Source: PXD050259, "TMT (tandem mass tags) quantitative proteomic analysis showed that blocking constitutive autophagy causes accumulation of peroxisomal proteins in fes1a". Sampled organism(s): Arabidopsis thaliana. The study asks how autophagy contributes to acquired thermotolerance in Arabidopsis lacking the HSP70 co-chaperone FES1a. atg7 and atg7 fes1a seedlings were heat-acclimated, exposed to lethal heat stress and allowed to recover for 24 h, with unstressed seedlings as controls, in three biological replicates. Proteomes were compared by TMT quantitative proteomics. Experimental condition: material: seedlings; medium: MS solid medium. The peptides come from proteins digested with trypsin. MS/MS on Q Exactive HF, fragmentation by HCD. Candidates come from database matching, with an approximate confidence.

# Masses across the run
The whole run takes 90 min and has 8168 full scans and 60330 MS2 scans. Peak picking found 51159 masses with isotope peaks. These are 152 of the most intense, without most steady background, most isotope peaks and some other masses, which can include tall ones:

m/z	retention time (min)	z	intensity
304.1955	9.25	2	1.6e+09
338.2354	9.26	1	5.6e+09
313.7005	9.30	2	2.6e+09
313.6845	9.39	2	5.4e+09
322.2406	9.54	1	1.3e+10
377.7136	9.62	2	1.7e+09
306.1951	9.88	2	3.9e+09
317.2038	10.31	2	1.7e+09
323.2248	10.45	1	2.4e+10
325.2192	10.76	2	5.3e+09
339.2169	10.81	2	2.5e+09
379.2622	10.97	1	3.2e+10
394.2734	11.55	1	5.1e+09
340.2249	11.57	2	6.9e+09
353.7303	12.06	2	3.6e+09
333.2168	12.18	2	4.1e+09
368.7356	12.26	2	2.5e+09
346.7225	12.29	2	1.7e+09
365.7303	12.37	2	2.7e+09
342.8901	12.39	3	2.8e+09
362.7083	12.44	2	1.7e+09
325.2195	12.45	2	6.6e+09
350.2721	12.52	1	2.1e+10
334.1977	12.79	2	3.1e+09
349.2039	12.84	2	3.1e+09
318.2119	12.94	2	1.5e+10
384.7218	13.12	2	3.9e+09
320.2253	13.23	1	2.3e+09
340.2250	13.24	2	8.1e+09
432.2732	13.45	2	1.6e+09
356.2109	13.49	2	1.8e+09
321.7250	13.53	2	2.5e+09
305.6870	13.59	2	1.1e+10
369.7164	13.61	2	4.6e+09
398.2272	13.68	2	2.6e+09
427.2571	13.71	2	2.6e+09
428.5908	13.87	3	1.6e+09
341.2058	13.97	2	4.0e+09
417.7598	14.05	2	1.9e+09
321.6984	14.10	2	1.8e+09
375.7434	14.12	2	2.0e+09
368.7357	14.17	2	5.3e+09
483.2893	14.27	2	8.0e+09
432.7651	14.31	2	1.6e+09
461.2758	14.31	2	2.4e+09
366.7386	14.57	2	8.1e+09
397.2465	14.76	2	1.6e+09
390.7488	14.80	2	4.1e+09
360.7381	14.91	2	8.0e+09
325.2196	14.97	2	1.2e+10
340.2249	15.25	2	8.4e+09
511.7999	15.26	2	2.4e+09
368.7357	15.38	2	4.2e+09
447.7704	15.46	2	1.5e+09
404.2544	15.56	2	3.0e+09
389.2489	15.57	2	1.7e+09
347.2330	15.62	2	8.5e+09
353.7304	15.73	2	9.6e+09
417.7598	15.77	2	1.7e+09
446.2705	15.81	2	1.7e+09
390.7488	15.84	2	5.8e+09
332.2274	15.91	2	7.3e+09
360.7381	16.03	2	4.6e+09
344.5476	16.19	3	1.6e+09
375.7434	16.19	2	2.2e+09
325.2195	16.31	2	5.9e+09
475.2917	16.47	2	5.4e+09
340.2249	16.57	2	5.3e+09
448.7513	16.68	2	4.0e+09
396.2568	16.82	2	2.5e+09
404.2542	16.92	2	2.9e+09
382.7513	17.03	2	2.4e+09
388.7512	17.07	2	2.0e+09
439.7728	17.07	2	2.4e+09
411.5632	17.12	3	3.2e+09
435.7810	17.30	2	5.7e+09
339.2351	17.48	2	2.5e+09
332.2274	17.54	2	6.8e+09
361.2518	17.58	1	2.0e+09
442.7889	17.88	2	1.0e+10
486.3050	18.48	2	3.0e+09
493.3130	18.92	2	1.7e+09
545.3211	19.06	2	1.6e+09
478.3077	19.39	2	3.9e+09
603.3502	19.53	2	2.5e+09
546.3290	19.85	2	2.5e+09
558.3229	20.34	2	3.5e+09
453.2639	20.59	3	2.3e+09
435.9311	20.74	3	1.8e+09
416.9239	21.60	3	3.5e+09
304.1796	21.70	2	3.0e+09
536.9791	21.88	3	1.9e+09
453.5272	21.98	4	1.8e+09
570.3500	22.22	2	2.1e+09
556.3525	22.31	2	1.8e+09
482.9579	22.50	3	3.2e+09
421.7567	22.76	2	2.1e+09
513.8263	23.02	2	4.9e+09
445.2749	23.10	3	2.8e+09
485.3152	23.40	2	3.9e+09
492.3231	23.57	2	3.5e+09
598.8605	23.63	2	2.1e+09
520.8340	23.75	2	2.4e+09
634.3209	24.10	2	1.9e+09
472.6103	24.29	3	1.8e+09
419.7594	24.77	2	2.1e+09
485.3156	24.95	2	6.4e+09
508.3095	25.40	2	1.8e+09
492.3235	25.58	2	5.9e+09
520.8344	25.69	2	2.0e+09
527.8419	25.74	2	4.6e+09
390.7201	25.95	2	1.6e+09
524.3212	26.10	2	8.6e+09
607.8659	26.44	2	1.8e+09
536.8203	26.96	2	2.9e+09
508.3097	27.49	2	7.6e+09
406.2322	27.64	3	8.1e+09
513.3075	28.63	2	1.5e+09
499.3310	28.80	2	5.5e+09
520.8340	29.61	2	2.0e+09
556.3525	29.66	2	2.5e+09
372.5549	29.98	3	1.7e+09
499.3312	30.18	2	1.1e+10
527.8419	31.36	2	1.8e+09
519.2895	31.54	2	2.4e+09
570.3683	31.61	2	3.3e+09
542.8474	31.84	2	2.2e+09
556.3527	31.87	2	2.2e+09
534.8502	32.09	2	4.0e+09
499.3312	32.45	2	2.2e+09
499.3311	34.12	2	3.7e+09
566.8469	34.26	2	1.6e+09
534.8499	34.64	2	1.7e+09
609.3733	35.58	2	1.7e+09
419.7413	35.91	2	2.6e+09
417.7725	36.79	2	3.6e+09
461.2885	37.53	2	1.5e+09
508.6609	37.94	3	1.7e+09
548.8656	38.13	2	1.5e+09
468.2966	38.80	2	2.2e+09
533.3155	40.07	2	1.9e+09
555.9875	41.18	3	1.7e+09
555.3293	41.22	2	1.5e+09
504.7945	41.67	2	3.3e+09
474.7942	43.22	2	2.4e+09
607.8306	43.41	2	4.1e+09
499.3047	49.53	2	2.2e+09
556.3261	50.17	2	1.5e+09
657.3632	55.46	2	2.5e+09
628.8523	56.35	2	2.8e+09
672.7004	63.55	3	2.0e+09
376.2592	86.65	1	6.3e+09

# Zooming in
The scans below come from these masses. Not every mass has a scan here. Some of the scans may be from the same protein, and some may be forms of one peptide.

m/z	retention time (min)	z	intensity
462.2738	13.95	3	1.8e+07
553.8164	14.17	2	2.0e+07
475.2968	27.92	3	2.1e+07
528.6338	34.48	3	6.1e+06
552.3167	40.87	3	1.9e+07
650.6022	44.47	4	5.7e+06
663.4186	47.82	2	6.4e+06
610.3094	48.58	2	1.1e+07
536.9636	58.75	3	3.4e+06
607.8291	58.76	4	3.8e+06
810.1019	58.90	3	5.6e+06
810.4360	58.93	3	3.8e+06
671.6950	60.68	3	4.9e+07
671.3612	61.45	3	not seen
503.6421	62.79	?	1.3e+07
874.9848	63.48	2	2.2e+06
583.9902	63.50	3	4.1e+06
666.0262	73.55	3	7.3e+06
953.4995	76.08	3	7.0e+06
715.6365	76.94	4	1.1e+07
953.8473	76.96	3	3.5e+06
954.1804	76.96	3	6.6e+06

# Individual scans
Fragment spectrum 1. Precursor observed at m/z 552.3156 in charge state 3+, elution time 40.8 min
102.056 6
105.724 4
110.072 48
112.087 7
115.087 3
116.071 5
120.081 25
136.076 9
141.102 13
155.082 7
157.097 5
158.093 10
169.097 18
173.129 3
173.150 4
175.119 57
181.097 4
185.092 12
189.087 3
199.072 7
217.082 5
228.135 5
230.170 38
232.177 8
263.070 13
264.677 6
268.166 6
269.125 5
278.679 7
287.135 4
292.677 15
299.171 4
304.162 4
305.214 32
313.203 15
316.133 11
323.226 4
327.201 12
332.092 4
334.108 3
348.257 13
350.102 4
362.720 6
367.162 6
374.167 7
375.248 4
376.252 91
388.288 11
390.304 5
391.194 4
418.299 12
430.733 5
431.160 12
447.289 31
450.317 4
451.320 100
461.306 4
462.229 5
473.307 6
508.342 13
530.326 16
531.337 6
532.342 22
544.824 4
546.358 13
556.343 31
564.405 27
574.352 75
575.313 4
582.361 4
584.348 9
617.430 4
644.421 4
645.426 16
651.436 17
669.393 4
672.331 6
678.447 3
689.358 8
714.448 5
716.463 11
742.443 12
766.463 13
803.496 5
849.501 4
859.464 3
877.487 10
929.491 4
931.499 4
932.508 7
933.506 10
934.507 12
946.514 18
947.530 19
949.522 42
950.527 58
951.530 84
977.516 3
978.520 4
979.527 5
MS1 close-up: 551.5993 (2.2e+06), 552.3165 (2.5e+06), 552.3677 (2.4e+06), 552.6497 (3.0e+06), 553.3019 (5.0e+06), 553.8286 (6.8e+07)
Assignment: (tmtpro)-APTPAM(ox)DSLK(tmtpro) (confident)
Source protein: Probable 2,3-bisphosphoglycerate-independent phosphoglycerate mutase 2 (PGM2, Q9M9K1) (or a close relative)
Fragment annotation: y1 at 451.320; y2 at 564.405; y3 at 651.436; y4 at 766.463; b1 at 376.252; b2 at 473.307; b3 at 574.352; b5 at 742.443; y5-CH4SO at 849.501; b3-H2O at 556.343; a1 at 348.257; a3 at 546.358; a5 at 714.448; int PAM(ox) at 316.133; int M(ox)DS-H2O at 332.092; int AM(ox)D at 334.108; int M(ox)DS at 350.102; int PAM(ox)D at 431.160; cleaved tag at 305.214

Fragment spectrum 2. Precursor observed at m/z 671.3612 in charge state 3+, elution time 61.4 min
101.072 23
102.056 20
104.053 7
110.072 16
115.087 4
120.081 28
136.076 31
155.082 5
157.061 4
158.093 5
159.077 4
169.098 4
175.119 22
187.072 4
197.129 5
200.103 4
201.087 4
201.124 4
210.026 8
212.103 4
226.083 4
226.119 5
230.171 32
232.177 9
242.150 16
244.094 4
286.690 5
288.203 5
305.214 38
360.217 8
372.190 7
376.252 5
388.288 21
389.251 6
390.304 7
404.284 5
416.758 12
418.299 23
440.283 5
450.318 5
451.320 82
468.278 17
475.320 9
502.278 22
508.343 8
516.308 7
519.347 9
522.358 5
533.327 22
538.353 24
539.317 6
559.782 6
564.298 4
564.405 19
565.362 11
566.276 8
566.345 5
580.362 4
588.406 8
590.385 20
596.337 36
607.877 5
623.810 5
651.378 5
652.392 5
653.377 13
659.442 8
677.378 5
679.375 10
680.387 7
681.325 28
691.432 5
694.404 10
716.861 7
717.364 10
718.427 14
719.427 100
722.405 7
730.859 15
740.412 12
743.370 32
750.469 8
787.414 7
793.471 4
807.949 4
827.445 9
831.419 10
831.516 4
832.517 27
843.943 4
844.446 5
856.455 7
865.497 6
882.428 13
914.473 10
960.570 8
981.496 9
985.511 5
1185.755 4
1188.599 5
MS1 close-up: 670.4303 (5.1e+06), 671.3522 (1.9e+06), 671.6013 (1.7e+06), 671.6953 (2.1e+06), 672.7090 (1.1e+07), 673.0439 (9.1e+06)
Assignment: (tmtpro)-YAGM(ox)LQYDGELK(tmtpro) (confident)
Source protein: Probable 2,3-bisphosphoglycerate-independent phosphoglycerate mutase 2 (PGM2, Q9M9K1) (or a close relative)
Fragment annotation: y1 at 451.320; y2 at 564.405; y4 at 750.469; y5 at 865.497; b1 at 468.278; b2 at 539.317; b3 at 596.337; b4 at 743.370; b5 at 856.455; b4-CH4SO at 679.375; a1 at 440.283; immonium Q at 101.072; immonium E at 102.056; immonium M at 104.053; immonium Y at 136.076; cleaved tag at 305.214

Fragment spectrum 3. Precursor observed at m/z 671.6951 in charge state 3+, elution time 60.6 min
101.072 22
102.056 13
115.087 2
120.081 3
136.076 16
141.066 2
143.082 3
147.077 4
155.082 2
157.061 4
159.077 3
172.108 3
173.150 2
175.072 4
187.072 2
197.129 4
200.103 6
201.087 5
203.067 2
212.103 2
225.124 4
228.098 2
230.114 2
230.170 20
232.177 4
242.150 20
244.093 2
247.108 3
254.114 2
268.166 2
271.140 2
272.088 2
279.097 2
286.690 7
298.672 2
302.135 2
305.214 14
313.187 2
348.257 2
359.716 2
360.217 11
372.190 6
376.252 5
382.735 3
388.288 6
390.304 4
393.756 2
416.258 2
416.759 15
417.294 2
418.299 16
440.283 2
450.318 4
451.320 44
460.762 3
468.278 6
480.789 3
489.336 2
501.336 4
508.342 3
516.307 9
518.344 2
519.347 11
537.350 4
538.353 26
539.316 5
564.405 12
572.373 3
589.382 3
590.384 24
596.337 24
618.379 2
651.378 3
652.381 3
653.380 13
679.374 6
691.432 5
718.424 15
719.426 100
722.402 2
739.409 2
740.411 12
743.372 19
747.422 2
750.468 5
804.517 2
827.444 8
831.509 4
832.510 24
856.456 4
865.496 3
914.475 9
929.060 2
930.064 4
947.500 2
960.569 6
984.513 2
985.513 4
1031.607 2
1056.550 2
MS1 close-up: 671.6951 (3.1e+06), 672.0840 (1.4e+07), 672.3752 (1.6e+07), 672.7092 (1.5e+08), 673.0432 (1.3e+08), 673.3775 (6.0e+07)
Assignment: (tmtpro)-YAGM(ox)LQYDGELK(tmtpro) picked at isotope +1 (confident)
Source protein: Probable 2,3-bisphosphoglycerate-independent phosphoglycerate mutase 2 (PGM2, Q9M9K1) (or a close relative)
Fragment annotation: y1 at 451.320; y2 at 564.405; y4 at 750.468; y5 at 865.496; b1 at 468.278; b2 at 539.316; b3 at 596.337; b4 at 743.372; b5 at 856.456; b6 at 984.513; b4-CH4SO at 679.374; a1 at 440.283; immonium Q at 101.072; immonium E at 102.056; immonium Y at 136.076; cleaved tag at 305.214; b6 isotope at 985.513

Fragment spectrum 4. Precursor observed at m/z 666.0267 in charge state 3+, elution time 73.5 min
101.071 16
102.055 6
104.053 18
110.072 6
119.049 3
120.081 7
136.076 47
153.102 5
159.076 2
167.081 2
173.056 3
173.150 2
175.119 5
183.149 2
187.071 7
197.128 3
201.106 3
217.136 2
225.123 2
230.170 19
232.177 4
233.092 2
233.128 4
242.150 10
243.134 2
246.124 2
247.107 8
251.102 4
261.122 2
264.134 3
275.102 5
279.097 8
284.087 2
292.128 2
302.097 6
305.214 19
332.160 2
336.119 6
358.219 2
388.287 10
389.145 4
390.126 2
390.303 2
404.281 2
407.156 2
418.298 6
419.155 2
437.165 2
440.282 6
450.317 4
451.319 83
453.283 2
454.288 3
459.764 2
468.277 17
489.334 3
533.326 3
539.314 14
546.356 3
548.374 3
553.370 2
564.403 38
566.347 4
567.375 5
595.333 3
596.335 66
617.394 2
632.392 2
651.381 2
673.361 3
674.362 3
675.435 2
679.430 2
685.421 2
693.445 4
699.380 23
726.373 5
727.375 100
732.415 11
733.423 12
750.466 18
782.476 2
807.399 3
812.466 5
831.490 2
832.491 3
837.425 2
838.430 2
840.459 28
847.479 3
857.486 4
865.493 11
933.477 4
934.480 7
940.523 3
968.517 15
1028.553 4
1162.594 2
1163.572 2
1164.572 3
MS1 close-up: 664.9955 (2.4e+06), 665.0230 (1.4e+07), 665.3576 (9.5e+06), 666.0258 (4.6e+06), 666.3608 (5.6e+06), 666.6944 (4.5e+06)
Compared with scan 2, this peptide measures about 16.00 Da lighter. Recurring here: that scan's b1, b2, b3, y1, y2, y4 and y5. Shifted by that mass: scan 2's b4 to 727.375, b5 to 840.459.
Assignment: (tmtpro)-YAGMLQYDGELK(tmtpro) (confident)
Source protein: Probable 2,3-bisphosphoglycerate-independent phosphoglycerate mutase 2 (PGM2, Q9M9K1) (or a close relative)
Fragment annotation: y1 at 451.319; y2 at 564.403; y3 at 693.445; y4 at 750.466; y5 at 865.493; y6 at 1028.553; b1 at 468.277; b2 at 539.314; b3 at 596.335; b4 at 727.375; b5 at 840.459; b6 at 968.517; y3-H2O at 675.435; y5-H2O at 847.479; a1 at 440.282; a4 at 699.380; a5 at 812.466; a6 at 940.523; int GE-CO at 159.076; int DG at 173.056; int GE at 187.071; int EL-H2O at 225.123; int LQ at 242.150; int EL at 243.134; int YD-CO at 251.102; int QY-CO at 264.134; int YD at 279.097; int DGE-H2O at 284.087; int QY at 292.128; int DGE at 302.097; int YDG at 336.119; int QYD at 407.156; immonium Q at 101.071; immonium E at 102.055; immonium M at 104.053; immonium Y at 136.076; cleaved tag at 305.214
Further peaks fit a co-eluting peptide: (tmtpro)-IAGADVPMPYAANLER, charge 3, m/z 664.69; its peaks: y1 at 175.119; b2 at 489.334; b3 at 546.356; b4 at 617.394; y6 at 673.361; b5 at 732.415; b6 at 831.490; y8 at 933.477

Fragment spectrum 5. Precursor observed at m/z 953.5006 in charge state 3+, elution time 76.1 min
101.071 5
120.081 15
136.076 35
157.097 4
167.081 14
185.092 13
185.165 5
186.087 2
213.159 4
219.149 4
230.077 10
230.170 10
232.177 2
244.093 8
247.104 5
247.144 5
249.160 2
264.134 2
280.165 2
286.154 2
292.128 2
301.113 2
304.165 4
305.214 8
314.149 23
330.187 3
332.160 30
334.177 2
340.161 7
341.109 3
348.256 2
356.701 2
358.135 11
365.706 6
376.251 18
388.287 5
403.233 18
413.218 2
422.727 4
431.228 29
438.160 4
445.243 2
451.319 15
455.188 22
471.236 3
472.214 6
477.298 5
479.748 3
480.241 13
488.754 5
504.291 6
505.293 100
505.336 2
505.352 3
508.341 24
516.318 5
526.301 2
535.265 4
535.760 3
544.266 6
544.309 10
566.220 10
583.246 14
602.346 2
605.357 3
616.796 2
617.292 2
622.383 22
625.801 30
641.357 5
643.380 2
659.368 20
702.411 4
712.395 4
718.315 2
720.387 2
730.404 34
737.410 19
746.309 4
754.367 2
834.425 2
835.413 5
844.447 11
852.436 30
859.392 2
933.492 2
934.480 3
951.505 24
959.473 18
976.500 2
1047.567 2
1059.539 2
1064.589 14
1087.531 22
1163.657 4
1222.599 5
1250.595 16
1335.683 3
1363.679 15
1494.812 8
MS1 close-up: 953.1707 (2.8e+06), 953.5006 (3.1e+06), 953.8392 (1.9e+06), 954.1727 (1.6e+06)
Assignment: (tmtpro)-AEPGANDQYLPSFVIVDDNGK(tmtpro) picked at isotope +1 (confident)
Source protein: Probable 2,3-bisphosphoglycerate-independent phosphoglycerate mutase 2 (PGM2, Q9M9K1)
Fragment annotation: y1 at 451.319; y2 at 508.341; y3 at 622.383; y4 at 737.410; y5 at 852.436; y6 at 951.505; y7 at 1064.589; y8 at 1163.657; y11 at 1494.812; b1 at 376.251; b2 at 505.293; b3 at 602.346; b4 at 659.368; b5 at 730.404; b6 at 844.447; b7 at 959.473; b8 at 1087.531; b9 at 1250.595; b10 at 1363.679; y3-NH3 at 605.357; y4-NH3 at 720.387; y5-H2O at 834.425; y5-NH3 at 835.413; y6-H2O at 933.492; y6-NH3 at 934.480; y7-NH3 at 1047.567; b4-H2O at 641.357; b5-H2O at 712.395; a1 at 348.256; a2 at 477.298; a5 at 702.411; a8 at 1059.539; a9 at 1222.599; a10 at 1335.683; int PS-CO at 157.097; int PS-H2O at 167.081; int PS at 185.092; int VI-CO at 185.165; int AN at 186.087; int VI at 213.159; int FV-CO at 219.149; int ND at 230.077; int DQ at 244.093; int FV at 247.144; int QY-CO at 264.134; int QY at 292.128; int AND at 301.113; int PSF-H2O at 314.149; int PSF at 332.160; int SFV at 334.177; int PGAN at 340.161; int NDQ at 358.135; int PSFV at 431.228; int LPSF at 445.243; int PGAND at 455.188; int PSFVI at 544.309; int PGANDQ at 583.246; int PSFVIV at 643.380; immonium Q at 101.071; immonium F at 120.081; immonium Y at 136.076; cleaved tag at 305.214

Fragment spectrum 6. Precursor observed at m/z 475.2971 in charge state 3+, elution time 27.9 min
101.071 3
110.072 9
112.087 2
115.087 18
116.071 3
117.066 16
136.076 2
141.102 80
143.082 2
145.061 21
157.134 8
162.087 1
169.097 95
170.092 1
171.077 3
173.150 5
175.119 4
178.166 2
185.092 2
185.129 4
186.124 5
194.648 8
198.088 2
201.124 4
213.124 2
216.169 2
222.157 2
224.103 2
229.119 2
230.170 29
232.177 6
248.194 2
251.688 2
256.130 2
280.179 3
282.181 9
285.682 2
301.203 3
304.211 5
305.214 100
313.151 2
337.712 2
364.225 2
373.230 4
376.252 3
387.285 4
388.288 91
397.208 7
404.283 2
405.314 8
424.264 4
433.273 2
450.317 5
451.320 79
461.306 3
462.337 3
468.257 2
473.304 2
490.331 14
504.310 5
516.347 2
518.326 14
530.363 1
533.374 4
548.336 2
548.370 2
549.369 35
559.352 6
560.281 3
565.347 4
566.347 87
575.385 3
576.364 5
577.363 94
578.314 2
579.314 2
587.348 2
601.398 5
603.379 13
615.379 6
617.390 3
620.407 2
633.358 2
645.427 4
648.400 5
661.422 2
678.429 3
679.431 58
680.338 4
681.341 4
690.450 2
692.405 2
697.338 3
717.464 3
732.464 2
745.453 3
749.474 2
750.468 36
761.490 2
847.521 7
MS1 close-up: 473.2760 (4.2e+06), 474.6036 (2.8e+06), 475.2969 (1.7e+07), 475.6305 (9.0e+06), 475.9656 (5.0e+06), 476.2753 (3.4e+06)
Assignment: SGK(tmtpro)PALDK(tmtpro) (confident)
Source protein: Probable 2,3-bisphosphoglycerate-independent phosphoglycerate mutase 2 (PGM2, Q9M9K1) (or a close relative)
Fragment annotation: y1 at 451.320; y2 at 566.347; y3 at 679.431; y4 at 750.468; y5 at 847.521; y5++ at 424.264; b2 at 145.061; b3 at 577.363; b4++ at 337.712; b5 at 745.453; b5++ at 373.230; y2-H2O at 548.336; y3-H2O at 661.422; y4-H2O at 732.464; b3-H2O at 559.352; b3-H2O++ at 280.179; b5-H2O++ at 364.225; a2 at 117.066; a3 at 549.369; int PA-CO at 141.102; int AL-CO at 157.134; int PA at 169.097; int AL at 185.129; int LD-CO at 201.124; int LD at 229.119; int PAL at 282.181; int PALD at 397.208; int GK(tmtpro)-CO at 462.337; int GK(tmtpro) at 490.331; int K(tmtpro)P at 530.363; int K(tmtpro)PA at 601.398; cleaved tag at 305.214

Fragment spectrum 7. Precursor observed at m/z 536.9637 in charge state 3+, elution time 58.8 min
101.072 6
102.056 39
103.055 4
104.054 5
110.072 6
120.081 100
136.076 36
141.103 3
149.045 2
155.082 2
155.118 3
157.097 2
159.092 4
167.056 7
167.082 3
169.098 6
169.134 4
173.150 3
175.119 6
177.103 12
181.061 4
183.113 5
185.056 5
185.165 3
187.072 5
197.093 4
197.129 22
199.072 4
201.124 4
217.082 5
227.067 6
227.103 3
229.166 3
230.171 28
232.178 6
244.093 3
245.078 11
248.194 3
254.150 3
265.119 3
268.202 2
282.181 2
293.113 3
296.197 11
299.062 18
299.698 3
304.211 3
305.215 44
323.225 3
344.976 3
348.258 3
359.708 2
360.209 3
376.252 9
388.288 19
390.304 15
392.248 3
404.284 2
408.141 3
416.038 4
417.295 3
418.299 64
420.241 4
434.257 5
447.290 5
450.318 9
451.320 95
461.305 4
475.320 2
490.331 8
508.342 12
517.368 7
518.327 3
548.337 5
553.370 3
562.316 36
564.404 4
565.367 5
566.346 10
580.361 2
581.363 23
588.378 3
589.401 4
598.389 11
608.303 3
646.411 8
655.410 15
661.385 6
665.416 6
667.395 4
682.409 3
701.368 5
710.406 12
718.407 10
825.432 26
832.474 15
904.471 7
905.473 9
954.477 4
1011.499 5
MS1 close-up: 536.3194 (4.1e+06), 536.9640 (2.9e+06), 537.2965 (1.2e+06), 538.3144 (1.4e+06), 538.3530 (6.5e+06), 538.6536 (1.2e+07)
Assignment: (tmtpro)-IYEDEGFK(tmtpro) (confident)
Source protein: Probable 2,3-bisphosphoglycerate-independent phosphoglycerate mutase 2 (PGM2, Q9M9K1)
Fragment annotation: y1 at 451.320; y2 at 598.389; y2++ at 299.698; y3 at 655.410; b1 at 418.299; b2 at 581.363; b3 at 710.406; b4 at 825.432; b5 at 954.477; b6 at 1011.499; a1 at 390.304; a2 at 553.370; a3 at 682.409; int EG at 187.072; int ED-CO at 217.082; int ED-H2O at 227.067; int ED at 245.078; int YE-CO at 265.119; int YE at 293.113; int YED at 408.141; immonium E at 102.056; immonium F at 120.081; immonium Y at 136.076; cleaved tag at 305.215

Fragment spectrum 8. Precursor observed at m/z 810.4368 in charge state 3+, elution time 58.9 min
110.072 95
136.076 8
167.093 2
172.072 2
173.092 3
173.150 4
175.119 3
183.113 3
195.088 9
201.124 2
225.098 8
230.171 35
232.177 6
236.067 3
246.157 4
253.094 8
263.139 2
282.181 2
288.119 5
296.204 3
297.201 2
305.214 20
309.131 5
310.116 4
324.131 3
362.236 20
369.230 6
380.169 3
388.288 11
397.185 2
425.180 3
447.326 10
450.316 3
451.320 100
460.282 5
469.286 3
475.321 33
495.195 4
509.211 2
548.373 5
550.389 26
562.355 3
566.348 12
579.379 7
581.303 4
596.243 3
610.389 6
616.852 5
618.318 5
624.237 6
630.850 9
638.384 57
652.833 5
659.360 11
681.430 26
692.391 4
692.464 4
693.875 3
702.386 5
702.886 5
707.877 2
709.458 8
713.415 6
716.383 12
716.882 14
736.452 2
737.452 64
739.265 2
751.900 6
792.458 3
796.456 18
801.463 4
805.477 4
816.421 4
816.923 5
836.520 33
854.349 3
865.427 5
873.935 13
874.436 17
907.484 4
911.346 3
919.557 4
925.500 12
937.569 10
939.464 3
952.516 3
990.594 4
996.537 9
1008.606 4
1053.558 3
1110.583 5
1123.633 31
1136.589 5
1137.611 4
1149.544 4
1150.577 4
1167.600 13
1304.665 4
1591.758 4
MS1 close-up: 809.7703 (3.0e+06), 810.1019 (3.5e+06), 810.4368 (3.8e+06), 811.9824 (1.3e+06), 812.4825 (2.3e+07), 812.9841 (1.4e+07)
Assignment: (tmtpro)-GIYVVTADHGNAEDMVK(tmtpro) picked at isotope +2 (confident)
Source protein: Probable 2,3-bisphosphoglycerate-independent phosphoglycerate mutase 2 (PGM2, Q9M9K1) (or a close relative)
Fragment annotation: y1 at 451.320; y2 at 550.389; y3 at 681.430; y4 at 796.456; y5 at 925.500; y6 at 996.537; y7 at 1110.583; y8 at 1167.600; y9 at 1304.665; y9++ at 652.833; y12 at 1591.758; b1 at 362.236; b2 at 475.321; b3 at 638.384; b4 at 737.452; b5 at 836.520; b6 at 937.569; b7 at 1008.606; b8 at 1123.633; b9++ at 630.850; b10++ at 659.360; b11++ at 716.383; b12++ at 751.900; b13++ at 816.421; b14++ at 873.935; b15++ at 939.464; y5-H2O at 907.484; y8-NH3 at 1150.577; b6-H2O at 919.557; b7-H2O at 990.594; b14-NH3++ at 865.427; a2 at 447.326; a3 at 610.389; a4 at 709.458; int HG-CO at 167.093; int GN at 172.072; int TA at 173.092; int VT-H2O at 183.113; int HG at 195.088; int VT at 201.124; int DH-CO at 225.098; int DH at 253.094; int YV at 263.139; int TAD at 288.119; int HGN at 309.131; int DHG at 310.116; int ADH at 324.131; int HGNA at 380.169; int TADH at 425.180; immonium H at 110.072; immonium Y at 136.076; cleaved tag at 305.214; b11++ isotope at 716.882; b13++ isotope at 816.923; b14++ isotope at 874.436

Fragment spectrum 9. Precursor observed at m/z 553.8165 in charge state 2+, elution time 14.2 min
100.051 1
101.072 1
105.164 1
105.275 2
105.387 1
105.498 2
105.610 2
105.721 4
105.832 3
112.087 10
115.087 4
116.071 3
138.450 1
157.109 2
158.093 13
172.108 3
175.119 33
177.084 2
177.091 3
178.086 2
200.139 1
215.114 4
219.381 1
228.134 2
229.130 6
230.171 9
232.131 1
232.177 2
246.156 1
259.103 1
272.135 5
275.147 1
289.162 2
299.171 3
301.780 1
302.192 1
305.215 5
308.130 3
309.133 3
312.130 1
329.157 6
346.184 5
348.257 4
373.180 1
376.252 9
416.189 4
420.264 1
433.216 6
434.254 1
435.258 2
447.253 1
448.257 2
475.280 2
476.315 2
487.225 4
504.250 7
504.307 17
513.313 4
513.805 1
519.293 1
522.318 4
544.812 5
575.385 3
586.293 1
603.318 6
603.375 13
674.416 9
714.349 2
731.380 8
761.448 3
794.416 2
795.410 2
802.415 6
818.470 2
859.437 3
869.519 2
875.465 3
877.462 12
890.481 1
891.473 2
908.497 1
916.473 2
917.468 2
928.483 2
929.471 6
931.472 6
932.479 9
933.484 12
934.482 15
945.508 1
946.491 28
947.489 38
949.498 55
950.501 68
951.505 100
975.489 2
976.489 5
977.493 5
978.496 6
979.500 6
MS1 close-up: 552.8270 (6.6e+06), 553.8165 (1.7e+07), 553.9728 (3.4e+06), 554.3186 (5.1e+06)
Assignment: (tmtpro)-AQVASGGGR (confident)
Source protein: Probable 2,3-bisphosphoglycerate-independent phosphoglycerate mutase 2 (PGM2, Q9M9K1)
Fragment annotation: y1 at 175.119; y3 at 289.162; y4 at 346.184; y5 at 433.216; y6 at 504.250; y7 at 603.318; y8 at 731.380; b1 at 376.252; b2 at 504.307; b3 at 603.375; b4 at 674.416; b5 at 761.448; b6 at 818.470; y1-H2O at 157.109; y1-NH3 at 158.093; y2-NH3 at 215.114; y3-NH3 at 272.135; y4-NH3 at 329.157; y5-NH3 at 416.189; y6-NH3 at 487.225; y7-NH3 at 586.293; y8-NH3 at 714.349; a1 at 348.257; a2 at 476.315; a3 at 575.385; p-H2O++ at 544.812; int SGGG at 259.103; int QVA at 299.171; immonium Q at 101.072; immonium R-NH3 at 112.087; cleaved tag at 305.215

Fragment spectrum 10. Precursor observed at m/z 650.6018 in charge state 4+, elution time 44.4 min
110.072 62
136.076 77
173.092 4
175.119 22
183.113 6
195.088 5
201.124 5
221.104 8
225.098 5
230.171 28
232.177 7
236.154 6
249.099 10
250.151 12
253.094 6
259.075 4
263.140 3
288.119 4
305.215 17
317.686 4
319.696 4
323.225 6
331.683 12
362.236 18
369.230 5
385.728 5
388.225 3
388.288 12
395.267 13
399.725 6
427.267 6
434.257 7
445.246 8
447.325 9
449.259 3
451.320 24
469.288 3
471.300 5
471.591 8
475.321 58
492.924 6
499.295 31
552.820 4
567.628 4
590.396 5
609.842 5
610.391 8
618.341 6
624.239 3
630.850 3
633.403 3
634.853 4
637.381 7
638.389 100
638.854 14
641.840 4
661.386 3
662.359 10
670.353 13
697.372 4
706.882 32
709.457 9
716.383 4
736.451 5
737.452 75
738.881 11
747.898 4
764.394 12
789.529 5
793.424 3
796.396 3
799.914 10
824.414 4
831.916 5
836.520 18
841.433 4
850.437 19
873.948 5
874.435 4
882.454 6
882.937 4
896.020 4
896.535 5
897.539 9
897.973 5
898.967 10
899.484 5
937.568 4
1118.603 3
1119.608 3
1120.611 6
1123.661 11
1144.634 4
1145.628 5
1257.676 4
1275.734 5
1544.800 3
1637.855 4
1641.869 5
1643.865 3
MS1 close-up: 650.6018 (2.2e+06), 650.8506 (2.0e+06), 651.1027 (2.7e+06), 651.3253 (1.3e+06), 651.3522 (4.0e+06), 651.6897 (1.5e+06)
Assignment: (tmtpro)-GIYVVTADHGNAEDM(ox)VK(tmtpro)R (confident)
Source protein: Probable 2,3-bisphosphoglycerate-independent phosphoglycerate mutase 2 (PGM2, Q9M9K1) (or a close relative)
Fragment annotation: y1 at 175.119; y4++ at 427.267; y8++ at 641.840; y9++ at 670.353; y10++ at 738.881; y10+++ at 492.924; y11++ at 796.396; y12++ at 831.916; b1 at 362.236; b2 at 475.321; b3 at 638.389; b4 at 737.452; b5 at 836.520; b6 at 937.568; b9++ at 630.850; b11++ at 716.383; y2-NH3 at 590.396; y4-CH4SO at 789.529; y4-CH4SO++ at 395.267; y8-CH4SO++ at 609.842; y10-CH4SO++ at 706.882; y11-CH4SO++ at 764.394; y12-CH4SO++ at 799.914; a2 at 447.325; a3 at 610.391; a4 at 709.457; int TA at 173.092; int VT-H2O at 183.113; int HG at 195.088; int VT at 201.124; int DH-CO at 225.098; int DH at 253.094; int YV at 263.140; int TAD at 288.119; immonium H at 110.072; immonium Y at 136.076; cleaved tag at 305.215

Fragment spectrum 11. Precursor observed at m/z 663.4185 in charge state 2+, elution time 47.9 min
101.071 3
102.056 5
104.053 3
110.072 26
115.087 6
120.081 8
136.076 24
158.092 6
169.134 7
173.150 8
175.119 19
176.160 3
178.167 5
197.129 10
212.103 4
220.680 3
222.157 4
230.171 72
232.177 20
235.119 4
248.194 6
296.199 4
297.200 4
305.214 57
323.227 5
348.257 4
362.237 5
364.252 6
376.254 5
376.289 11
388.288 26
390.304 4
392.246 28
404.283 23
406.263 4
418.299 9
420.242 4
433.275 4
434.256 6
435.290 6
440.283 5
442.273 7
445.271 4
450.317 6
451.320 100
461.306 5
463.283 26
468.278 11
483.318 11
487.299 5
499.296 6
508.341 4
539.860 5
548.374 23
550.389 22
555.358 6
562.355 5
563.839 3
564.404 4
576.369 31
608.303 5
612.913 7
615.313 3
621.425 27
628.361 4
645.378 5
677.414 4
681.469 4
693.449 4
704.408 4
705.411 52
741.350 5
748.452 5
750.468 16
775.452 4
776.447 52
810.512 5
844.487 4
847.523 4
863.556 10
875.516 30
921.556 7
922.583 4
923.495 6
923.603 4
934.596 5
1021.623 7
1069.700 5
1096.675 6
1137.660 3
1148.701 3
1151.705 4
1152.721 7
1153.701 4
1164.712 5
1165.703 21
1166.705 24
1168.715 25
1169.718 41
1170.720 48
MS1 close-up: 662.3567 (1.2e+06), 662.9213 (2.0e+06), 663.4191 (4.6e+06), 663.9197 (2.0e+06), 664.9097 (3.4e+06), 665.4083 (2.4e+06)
Assignment: (tmtpro)-SALEAVK(tmtpro) (confident)
Source protein: Probable 2,3-bisphosphoglycerate-independent phosphoglycerate mutase 2 (PGM2, Q9M9K1)
Fragment annotation: y1 at 451.320; y2 at 550.389; y3 at 621.425; y4 at 750.468; y5 at 863.556; y6 at 934.596; b1 at 392.246; b2 at 463.283; b3 at 576.369; b4 at 705.411; b5 at 776.447; b6 at 875.516; b2-H2O at 445.271; a1 at 364.252; a2 at 435.290; a3 at 548.374; a4 at 677.414; a5 at 748.452; a6 at 847.523; immonium E at 102.056; cleaved tag at 305.214

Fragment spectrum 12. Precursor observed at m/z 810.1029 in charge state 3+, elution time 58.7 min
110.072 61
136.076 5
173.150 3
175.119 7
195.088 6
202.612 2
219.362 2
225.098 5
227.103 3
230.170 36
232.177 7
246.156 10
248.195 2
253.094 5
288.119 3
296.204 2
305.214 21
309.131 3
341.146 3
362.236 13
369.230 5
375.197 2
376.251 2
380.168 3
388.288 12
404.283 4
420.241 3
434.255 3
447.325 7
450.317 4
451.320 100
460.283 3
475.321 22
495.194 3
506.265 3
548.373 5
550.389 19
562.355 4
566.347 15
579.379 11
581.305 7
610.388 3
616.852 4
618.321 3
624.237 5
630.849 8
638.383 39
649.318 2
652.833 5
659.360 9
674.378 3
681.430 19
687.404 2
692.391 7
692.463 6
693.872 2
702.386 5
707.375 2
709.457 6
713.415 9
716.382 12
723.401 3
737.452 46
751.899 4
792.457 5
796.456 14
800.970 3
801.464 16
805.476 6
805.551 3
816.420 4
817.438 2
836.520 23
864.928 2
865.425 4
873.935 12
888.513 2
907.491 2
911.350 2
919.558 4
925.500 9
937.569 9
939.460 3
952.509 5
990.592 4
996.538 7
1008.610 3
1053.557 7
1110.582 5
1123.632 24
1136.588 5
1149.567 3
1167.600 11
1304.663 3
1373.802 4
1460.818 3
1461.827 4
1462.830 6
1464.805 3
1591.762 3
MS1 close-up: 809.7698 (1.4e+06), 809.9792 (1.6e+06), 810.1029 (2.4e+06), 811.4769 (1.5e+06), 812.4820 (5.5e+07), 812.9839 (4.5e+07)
Assignment: (tmtpro)-GIYVVTADHGNAEDMVK(tmtpro) picked at isotope +1 (confident)
Source protein: Probable 2,3-bisphosphoglycerate-independent phosphoglycerate mutase 2 (PGM2, Q9M9K1) (or a close relative)
Fragment annotation: y1 at 451.320; y2 at 550.389; y3 at 681.430; y4 at 796.456; y5 at 925.500; y6 at 996.538; y7 at 1110.582; y8 at 1167.600; y9 at 1304.663; y9++ at 652.833; y12 at 1591.762; b1 at 362.236; b2 at 475.321; b3 at 638.383; b4 at 737.452; b5 at 836.520; b6 at 937.569; b7 at 1008.610; b8 at 1123.632; b9++ at 630.849; b10++ at 659.360; b11++ at 716.382; b12++ at 751.899; b13++ at 816.420; b14++ at 873.935; b15++ at 939.460; y5-H2O at 907.491; b6-H2O at 919.558; b7-H2O at 990.592; b11-H2O++ at 707.375; b14-H2O++ at 864.928; b14-NH3++ at 865.425; a2 at 447.325; a3 at 610.388; a4 at 709.457; int HG at 195.088; int DH-CO at 225.098; int DH at 253.094; int TAD at 288.119; int HGN at 309.131; int HGNA at 380.168; immonium H at 110.072; immonium Y at 136.076; cleaved tag at 305.214

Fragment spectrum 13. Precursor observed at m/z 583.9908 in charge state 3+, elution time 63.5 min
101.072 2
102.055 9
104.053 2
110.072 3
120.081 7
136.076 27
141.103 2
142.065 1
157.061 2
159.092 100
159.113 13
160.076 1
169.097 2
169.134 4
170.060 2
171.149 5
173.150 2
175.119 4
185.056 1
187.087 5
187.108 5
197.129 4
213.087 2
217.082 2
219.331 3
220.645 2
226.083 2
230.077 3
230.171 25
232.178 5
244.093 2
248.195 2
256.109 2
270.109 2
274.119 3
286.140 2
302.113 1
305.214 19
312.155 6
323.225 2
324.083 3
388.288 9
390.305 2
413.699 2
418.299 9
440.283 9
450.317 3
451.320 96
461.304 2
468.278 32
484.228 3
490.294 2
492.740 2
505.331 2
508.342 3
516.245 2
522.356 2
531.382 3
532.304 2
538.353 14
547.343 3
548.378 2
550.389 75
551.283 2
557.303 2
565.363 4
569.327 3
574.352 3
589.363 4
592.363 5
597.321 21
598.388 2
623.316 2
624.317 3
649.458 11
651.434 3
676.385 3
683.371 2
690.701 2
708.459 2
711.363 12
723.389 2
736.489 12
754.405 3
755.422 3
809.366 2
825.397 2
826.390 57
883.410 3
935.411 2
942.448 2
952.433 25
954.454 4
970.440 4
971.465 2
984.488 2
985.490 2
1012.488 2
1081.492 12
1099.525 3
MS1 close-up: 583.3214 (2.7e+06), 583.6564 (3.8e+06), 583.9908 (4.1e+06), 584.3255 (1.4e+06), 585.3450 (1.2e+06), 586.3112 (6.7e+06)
Assignment: (tmtpro)-YENDWSVVK(tmtpro) picked at isotope +2 (confident)
Source protein: Probable 2,3-bisphosphoglycerate-independent phosphoglycerate mutase 2 (PGM2, Q9M9K1)
Fragment annotation: y1 at 451.320; y2 at 550.389; y3 at 649.458; y4 at 736.489; b1 at 468.278; b2 at 597.321; b3 at 711.363; b4 at 826.390; b4-NH3 at 809.366; b6-H2O at 1081.492; a1 at 440.283; a2 at 569.327; a3 at 683.371; int SV-CO at 159.113; int SV-H2O at 169.097; int SV at 187.108; int EN-H2O at 226.083; int ND at 230.077; int EN at 244.093; int WS-H2O at 256.109; int WS at 274.119; int DW at 302.113; immonium E at 102.055; immonium Y at 136.076; immonium W at 159.092; cleaved tag at 305.214

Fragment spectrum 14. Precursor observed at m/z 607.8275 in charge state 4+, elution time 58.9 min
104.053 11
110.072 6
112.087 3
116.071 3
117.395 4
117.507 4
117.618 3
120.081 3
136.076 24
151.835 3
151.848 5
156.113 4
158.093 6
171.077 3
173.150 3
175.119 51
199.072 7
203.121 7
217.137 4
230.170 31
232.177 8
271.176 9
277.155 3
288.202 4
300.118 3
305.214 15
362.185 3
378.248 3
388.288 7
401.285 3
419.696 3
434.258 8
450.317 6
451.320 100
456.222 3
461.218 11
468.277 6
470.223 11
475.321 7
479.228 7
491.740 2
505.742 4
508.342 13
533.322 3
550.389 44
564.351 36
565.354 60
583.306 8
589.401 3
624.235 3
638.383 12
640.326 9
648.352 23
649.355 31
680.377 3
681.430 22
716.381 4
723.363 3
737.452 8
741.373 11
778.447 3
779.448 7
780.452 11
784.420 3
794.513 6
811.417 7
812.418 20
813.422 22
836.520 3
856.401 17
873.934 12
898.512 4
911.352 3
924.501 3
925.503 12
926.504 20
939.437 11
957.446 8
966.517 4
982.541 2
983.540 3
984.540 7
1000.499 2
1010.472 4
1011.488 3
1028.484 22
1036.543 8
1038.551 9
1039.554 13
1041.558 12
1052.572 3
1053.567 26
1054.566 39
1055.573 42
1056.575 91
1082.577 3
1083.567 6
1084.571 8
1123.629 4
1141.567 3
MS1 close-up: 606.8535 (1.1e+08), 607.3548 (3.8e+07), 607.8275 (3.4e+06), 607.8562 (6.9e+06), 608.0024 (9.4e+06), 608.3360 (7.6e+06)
Assignment: (tmtpro)-GIYVVTADHGNAEDMVK(tmtpro) picked at isotope +1 (confident)
Source protein: Probable 2,3-bisphosphoglycerate-independent phosphoglycerate mutase 2 (PGM2, Q9M9K1) (or a close relative)
Fragment annotation: y1 at 451.320; y2 at 550.389; y3 at 681.430; y5 at 925.503; b2 at 475.321; b3 at 638.383; b4 at 737.452; b5 at 836.520; b8 at 1123.629; b11++ at 716.381; b14++ at 873.934; y4-H2O at 778.447; immonium M at 104.053; immonium H at 110.072; immonium Y at 136.076; cleaved tag at 305.214; y4-H2O isotope at 779.448; y5 isotope at 926.504

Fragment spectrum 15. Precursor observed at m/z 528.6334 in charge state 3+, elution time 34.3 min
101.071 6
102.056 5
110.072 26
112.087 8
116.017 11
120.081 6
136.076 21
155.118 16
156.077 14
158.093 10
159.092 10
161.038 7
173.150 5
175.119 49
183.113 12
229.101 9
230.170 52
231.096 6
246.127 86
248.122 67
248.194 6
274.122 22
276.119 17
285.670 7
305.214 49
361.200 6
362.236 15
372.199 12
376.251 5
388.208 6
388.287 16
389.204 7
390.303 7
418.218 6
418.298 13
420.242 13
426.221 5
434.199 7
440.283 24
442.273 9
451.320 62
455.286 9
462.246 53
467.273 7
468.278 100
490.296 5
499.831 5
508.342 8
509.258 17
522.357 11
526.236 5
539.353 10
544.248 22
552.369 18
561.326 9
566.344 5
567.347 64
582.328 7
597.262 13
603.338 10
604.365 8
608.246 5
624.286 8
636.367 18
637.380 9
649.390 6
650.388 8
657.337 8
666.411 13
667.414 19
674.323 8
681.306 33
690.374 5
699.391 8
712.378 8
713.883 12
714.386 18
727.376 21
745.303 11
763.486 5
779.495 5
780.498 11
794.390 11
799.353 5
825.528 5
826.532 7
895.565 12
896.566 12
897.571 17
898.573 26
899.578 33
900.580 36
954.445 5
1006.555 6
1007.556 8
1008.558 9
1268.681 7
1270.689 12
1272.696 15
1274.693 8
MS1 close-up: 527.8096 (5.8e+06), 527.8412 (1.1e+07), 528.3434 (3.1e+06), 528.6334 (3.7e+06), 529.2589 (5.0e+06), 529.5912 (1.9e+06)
Assignment: (tmtpro)-DGK(tmtpro)PDTWR picked at isotope +1 (leaning)
Source protein: Probable 2,3-bisphosphoglycerate-independent phosphoglycerate mutase 2 (PGM2, Q9M9K1), if the peptide is right
Fragment annotation: y1 at 175.119; y2 at 361.200; y3 at 462.246; y5 at 674.323; y7++ at 582.328; b1 at 420.242; b3++ at 455.286; b5++ at 561.326; y1-NH3 at 158.093; b6-NH3++ at 603.338; immonium R-NH3 at 112.087; immonium W at 159.092; cleaved tag at 305.214

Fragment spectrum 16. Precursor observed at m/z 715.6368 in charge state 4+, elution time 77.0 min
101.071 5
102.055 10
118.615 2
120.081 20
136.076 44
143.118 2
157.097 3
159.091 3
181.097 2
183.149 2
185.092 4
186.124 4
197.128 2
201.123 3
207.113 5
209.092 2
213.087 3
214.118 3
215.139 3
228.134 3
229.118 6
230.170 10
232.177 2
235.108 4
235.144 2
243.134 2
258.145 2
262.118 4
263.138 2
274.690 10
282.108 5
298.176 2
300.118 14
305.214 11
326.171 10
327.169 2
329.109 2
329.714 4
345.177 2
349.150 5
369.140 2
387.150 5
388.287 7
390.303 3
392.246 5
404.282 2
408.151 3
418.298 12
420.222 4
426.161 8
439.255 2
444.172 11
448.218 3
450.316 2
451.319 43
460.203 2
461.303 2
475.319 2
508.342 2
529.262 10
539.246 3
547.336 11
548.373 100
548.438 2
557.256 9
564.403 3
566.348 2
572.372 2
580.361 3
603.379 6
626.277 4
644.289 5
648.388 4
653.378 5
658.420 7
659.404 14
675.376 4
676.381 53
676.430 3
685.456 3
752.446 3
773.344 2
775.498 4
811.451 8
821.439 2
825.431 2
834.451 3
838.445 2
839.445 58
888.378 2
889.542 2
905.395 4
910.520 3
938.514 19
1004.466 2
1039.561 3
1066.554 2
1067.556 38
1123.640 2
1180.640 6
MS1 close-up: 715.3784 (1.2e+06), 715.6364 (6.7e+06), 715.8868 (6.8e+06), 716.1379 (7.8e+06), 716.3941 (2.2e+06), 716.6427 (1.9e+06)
Assignment: (tmtpro)-LEEYVEIPSDSGISFNVQPK(tmtpro) (confident)
Source protein: Probable 2,3-bisphosphoglycerate-independent phosphoglycerate mutase 2 (PGM2, Q9M9K1) (or a close relative)
Fragment annotation: y1 at 451.319; y2 at 548.373; y2++ at 274.690; y3 at 676.430; y4 at 775.498; y5 at 889.542; y7 at 1123.640; b1 at 418.298; b2 at 547.336; b3 at 676.381; b4 at 839.445; b5 at 938.514; b6 at 1067.556; b7 at 1180.640; y3-H2O at 658.420; y3-NH3 at 659.404; b4-H2O at 821.439; a1 at 390.303; a3 at 648.388; a4 at 811.451; a5 at 910.520; a6 at 1039.561; int PS-CO at 157.097; int PS at 185.092; int NV-CO at 186.124; int IS at 201.123; int SF-CO at 207.113; int NV at 214.118; int EI-CO at 215.139; int VQ at 228.134; int VE at 229.118; int SF at 235.108; int YV-CO at 235.144; int EI at 243.134; int SGI at 258.145; int FN at 262.118; int YV at 263.138; int PSD-H2O at 282.108; int IPS at 298.176; int PSD at 300.118; int SGIS at 345.177; int SFN at 349.150; int PSDS at 387.150; int VEIP at 439.255; int PSDSG at 444.172; int SFNV at 448.218; int PSDSGI at 557.256; immonium Q at 101.071; immonium E at 102.055; immonium F at 120.081; immonium Y at 136.076; cleaved tag at 305.214

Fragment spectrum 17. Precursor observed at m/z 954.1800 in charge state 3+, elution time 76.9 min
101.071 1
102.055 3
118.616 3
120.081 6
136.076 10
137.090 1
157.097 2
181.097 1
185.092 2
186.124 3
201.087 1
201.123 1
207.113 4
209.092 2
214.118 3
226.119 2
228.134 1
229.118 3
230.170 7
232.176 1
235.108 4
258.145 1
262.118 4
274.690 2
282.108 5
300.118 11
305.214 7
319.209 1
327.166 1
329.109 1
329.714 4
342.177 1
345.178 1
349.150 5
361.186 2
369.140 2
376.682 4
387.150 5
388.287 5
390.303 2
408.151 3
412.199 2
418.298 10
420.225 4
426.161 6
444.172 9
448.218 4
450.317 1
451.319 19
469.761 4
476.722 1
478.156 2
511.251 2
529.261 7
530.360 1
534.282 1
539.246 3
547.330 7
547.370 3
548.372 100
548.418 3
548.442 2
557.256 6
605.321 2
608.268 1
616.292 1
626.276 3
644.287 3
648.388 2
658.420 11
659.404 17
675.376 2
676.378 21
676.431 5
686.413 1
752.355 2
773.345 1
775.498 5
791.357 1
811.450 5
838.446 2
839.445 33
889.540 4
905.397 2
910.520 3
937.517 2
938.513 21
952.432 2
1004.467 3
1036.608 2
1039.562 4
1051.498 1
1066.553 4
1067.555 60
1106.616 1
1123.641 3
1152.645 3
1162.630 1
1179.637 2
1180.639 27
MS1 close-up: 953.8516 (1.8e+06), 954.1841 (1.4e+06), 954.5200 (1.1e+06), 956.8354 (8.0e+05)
Assignment: (tmtpro)-LEEYVEIPSDSGISFNVQPK(tmtpro) picked at isotope +1 (confident)
Source protein: Probable 2,3-bisphosphoglycerate-independent phosphoglycerate mutase 2 (PGM2, Q9M9K1) (or a close relative)
Fragment annotation: y1 at 451.319; y2 at 548.372; y2++ at 274.690; y3 at 676.431; y4 at 775.498; y5 at 889.540; y6 at 1036.608; y7 at 1123.641; b1 at 418.298; b3 at 676.378; b4 at 839.445; b5 at 938.513; b6 at 1067.555; b7 at 1180.639; y2-H2O at 530.360; y3-H2O at 658.420; y3-NH3 at 659.404; y7-NH3 at 1106.616; b7-H2O at 1162.630; a1 at 390.303; a3 at 648.388; a4 at 811.450; a5 at 910.520; a6 at 1039.562; a7 at 1152.645; int PS-CO at 157.097; int PS at 185.092; int NV-CO at 186.124; int IS at 201.123; int SF-CO at 207.113; int NV at 214.118; int QP at 226.119; int VQ at 228.134; int VE at 229.118; int SF at 235.108; int SGI at 258.145; int FN at 262.118; int PSD-H2O at 282.108; int PSD at 300.118; int NVQ at 342.177; int SGIS at 345.178; int SFN at 349.150; int FNV at 361.186; int PSDS at 387.150; int PSDSG at 444.172; int SFNV at 448.218; int PSDSGI at 557.256; immonium Q at 101.071; immonium E at 102.055; immonium F at 120.081; immonium Y at 136.076; cleaved tag at 305.214

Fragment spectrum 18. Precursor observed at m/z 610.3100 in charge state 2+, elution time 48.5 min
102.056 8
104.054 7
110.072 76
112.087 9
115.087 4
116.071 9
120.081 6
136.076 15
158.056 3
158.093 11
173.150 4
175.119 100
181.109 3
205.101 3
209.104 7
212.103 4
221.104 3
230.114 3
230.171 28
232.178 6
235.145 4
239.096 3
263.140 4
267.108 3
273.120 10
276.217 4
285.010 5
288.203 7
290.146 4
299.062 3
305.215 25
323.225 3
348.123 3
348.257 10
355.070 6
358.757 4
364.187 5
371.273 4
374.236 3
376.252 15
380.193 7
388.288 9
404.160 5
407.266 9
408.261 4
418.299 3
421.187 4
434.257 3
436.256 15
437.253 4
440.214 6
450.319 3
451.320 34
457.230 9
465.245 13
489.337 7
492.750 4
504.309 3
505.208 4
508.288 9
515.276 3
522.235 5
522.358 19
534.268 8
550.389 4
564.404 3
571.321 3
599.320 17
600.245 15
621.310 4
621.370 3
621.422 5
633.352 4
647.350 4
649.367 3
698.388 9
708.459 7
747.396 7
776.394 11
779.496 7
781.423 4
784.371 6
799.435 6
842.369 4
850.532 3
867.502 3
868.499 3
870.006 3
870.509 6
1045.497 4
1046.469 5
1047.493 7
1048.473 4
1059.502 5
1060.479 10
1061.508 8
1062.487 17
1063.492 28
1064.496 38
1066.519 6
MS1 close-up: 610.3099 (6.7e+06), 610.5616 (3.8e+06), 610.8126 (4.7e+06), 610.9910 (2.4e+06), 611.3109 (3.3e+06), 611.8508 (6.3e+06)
Assignment: (tmtpro)-MYVTMDR (confident)
Source protein: Probable 2,3-bisphosphoglycerate-independent phosphoglycerate mutase 2 (PGM2, Q9M9K1)
Fragment annotation: y1 at 175.119; y2 at 290.146; y3 at 421.187; y4 at 522.235; y5 at 621.310; y6 at 784.371; b1 at 436.256; b2 at 599.320; b3 at 698.388; b4 at 799.435; b6 at 1045.497; y1-NH3 at 158.093; y2-NH3 at 273.120; y3-NH3 at 404.160; y4-NH3 at 505.208; b4-H2O at 781.423; a1 at 408.261; a2 at 571.321; int TMD at 348.123; int YVT at 364.187; immonium M at 104.054; immonium R-NH3 at 112.087; immonium Y at 136.076; cleaved tag at 305.215

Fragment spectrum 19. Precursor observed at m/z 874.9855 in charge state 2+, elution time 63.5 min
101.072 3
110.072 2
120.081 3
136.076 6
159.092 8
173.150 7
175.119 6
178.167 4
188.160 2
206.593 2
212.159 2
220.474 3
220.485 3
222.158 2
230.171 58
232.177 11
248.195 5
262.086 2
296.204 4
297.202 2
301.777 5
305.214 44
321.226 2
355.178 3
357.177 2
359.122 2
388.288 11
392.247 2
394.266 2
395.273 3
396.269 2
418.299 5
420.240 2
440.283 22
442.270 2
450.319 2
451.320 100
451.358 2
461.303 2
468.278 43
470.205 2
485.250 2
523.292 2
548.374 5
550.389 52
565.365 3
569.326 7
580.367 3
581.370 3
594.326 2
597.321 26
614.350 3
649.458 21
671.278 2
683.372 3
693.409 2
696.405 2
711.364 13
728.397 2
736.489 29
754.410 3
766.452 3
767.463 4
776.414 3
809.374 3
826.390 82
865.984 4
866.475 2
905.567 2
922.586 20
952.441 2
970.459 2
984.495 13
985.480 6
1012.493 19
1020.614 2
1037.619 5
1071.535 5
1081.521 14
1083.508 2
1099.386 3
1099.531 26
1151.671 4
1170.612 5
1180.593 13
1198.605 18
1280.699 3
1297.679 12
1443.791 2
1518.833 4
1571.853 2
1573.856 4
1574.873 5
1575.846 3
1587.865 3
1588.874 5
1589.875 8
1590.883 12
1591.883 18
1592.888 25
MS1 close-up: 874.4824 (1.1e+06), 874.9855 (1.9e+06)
Assignment: (tmtpro)-YENDWSVVK(tmtpro) picked at isotope +1 (confident)
Source protein: Probable 2,3-bisphosphoglycerate-independent phosphoglycerate mutase 2 (PGM2, Q9M9K1)
Fragment annotation: y1 at 451.320; y2 at 550.389; y3 at 649.458; y4 at 736.489; b1 at 468.278; b2 at 597.321; b3 at 711.364; b4 at 826.390; a1 at 440.283; a2 at 569.326; a3 at 683.372; int END at 359.122; immonium Y at 136.076; immonium W at 159.092; cleaved tag at 305.214

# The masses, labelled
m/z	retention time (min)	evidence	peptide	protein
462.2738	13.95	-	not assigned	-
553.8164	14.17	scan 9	(tmtpro)-AQVASGGGR	PGM2
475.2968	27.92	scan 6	SGK(tmtpro)PALDK(tmtpro)	PGM2 (or a close relative)
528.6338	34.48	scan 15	(tmtpro)-DGK(tmtpro)PDTWR picked at isotope +1 (uncertain)	PGM2, if the peptide is right
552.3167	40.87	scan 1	(tmtpro)-APTPAM(ox)DSLK(tmtpro)	PGM2 (or a close relative)
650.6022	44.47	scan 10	(tmtpro)-GIYVVTADHGNAEDM(ox)VK(tmtpro)R	PGM2 (or a close relative)
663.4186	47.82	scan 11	(tmtpro)-SALEAVK(tmtpro)	PGM2
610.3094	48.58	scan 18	(tmtpro)-MYVTMDR	PGM2
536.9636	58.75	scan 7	(tmtpro)-IYEDEGFK(tmtpro)	PGM2
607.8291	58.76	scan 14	(tmtpro)-GIYVVTADHGNAEDMVK(tmtpro) picked at isotope +1	PGM2 (or a close relative)
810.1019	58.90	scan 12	(tmtpro)-GIYVVTADHGNAEDMVK(tmtpro) picked at isotope +1	PGM2 (or a close relative)
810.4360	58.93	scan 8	(tmtpro)-GIYVVTADHGNAEDMVK(tmtpro) picked at isotope +2	PGM2 (or a close relative)
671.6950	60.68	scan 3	(tmtpro)-YAGM(ox)LQYDGELK(tmtpro) picked at isotope +1	PGM2 (or a close relative)
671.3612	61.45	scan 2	(tmtpro)-YAGM(ox)LQYDGELK(tmtpro)	PGM2 (or a close relative)
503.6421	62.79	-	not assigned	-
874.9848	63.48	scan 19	(tmtpro)-YENDWSVVK(tmtpro) picked at isotope +1	PGM2
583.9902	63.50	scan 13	(tmtpro)-YENDWSVVK(tmtpro) picked at isotope +2	PGM2
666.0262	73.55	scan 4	(tmtpro)-YAGMLQYDGELK(tmtpro)	PGM2 (or a close relative)
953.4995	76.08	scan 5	(tmtpro)-AEPGANDQYLPSFVIVDDNGK(tmtpro) picked at isotope +1	PGM2
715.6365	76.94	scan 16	(tmtpro)-LEEYVEIPSDSGISFNVQPK(tmtpro)	PGM2 (or a close relative)
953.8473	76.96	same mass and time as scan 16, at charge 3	(tmtpro)-LEEYVEIPSDSGISFNVQPK(tmtpro)	PGM2 (or a close relative)
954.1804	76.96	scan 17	(tmtpro)-LEEYVEIPSDSGISFNVQPK(tmtpro) picked at isotope +1	PGM2 (or a close relative)

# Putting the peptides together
- Scans 1, 2, 3, 4, 5, 6, 7, 8, 9, 10, 11, 12, 13, 14, 16, 17, 18 and 19: 12 peptides of Probable 2,3-bisphosphoglycerate-independent phosphoglycerate mutase 2 (PGM2, Q9M9K1). These scans cover residues 45-54, 111-118, 199-223, 240-246, 250-270, 316-327, 382-401, 465-482 and 485-492 of its 560 residues. 6 of the peptides could also come from a close relative. Scan 15 may belong here too.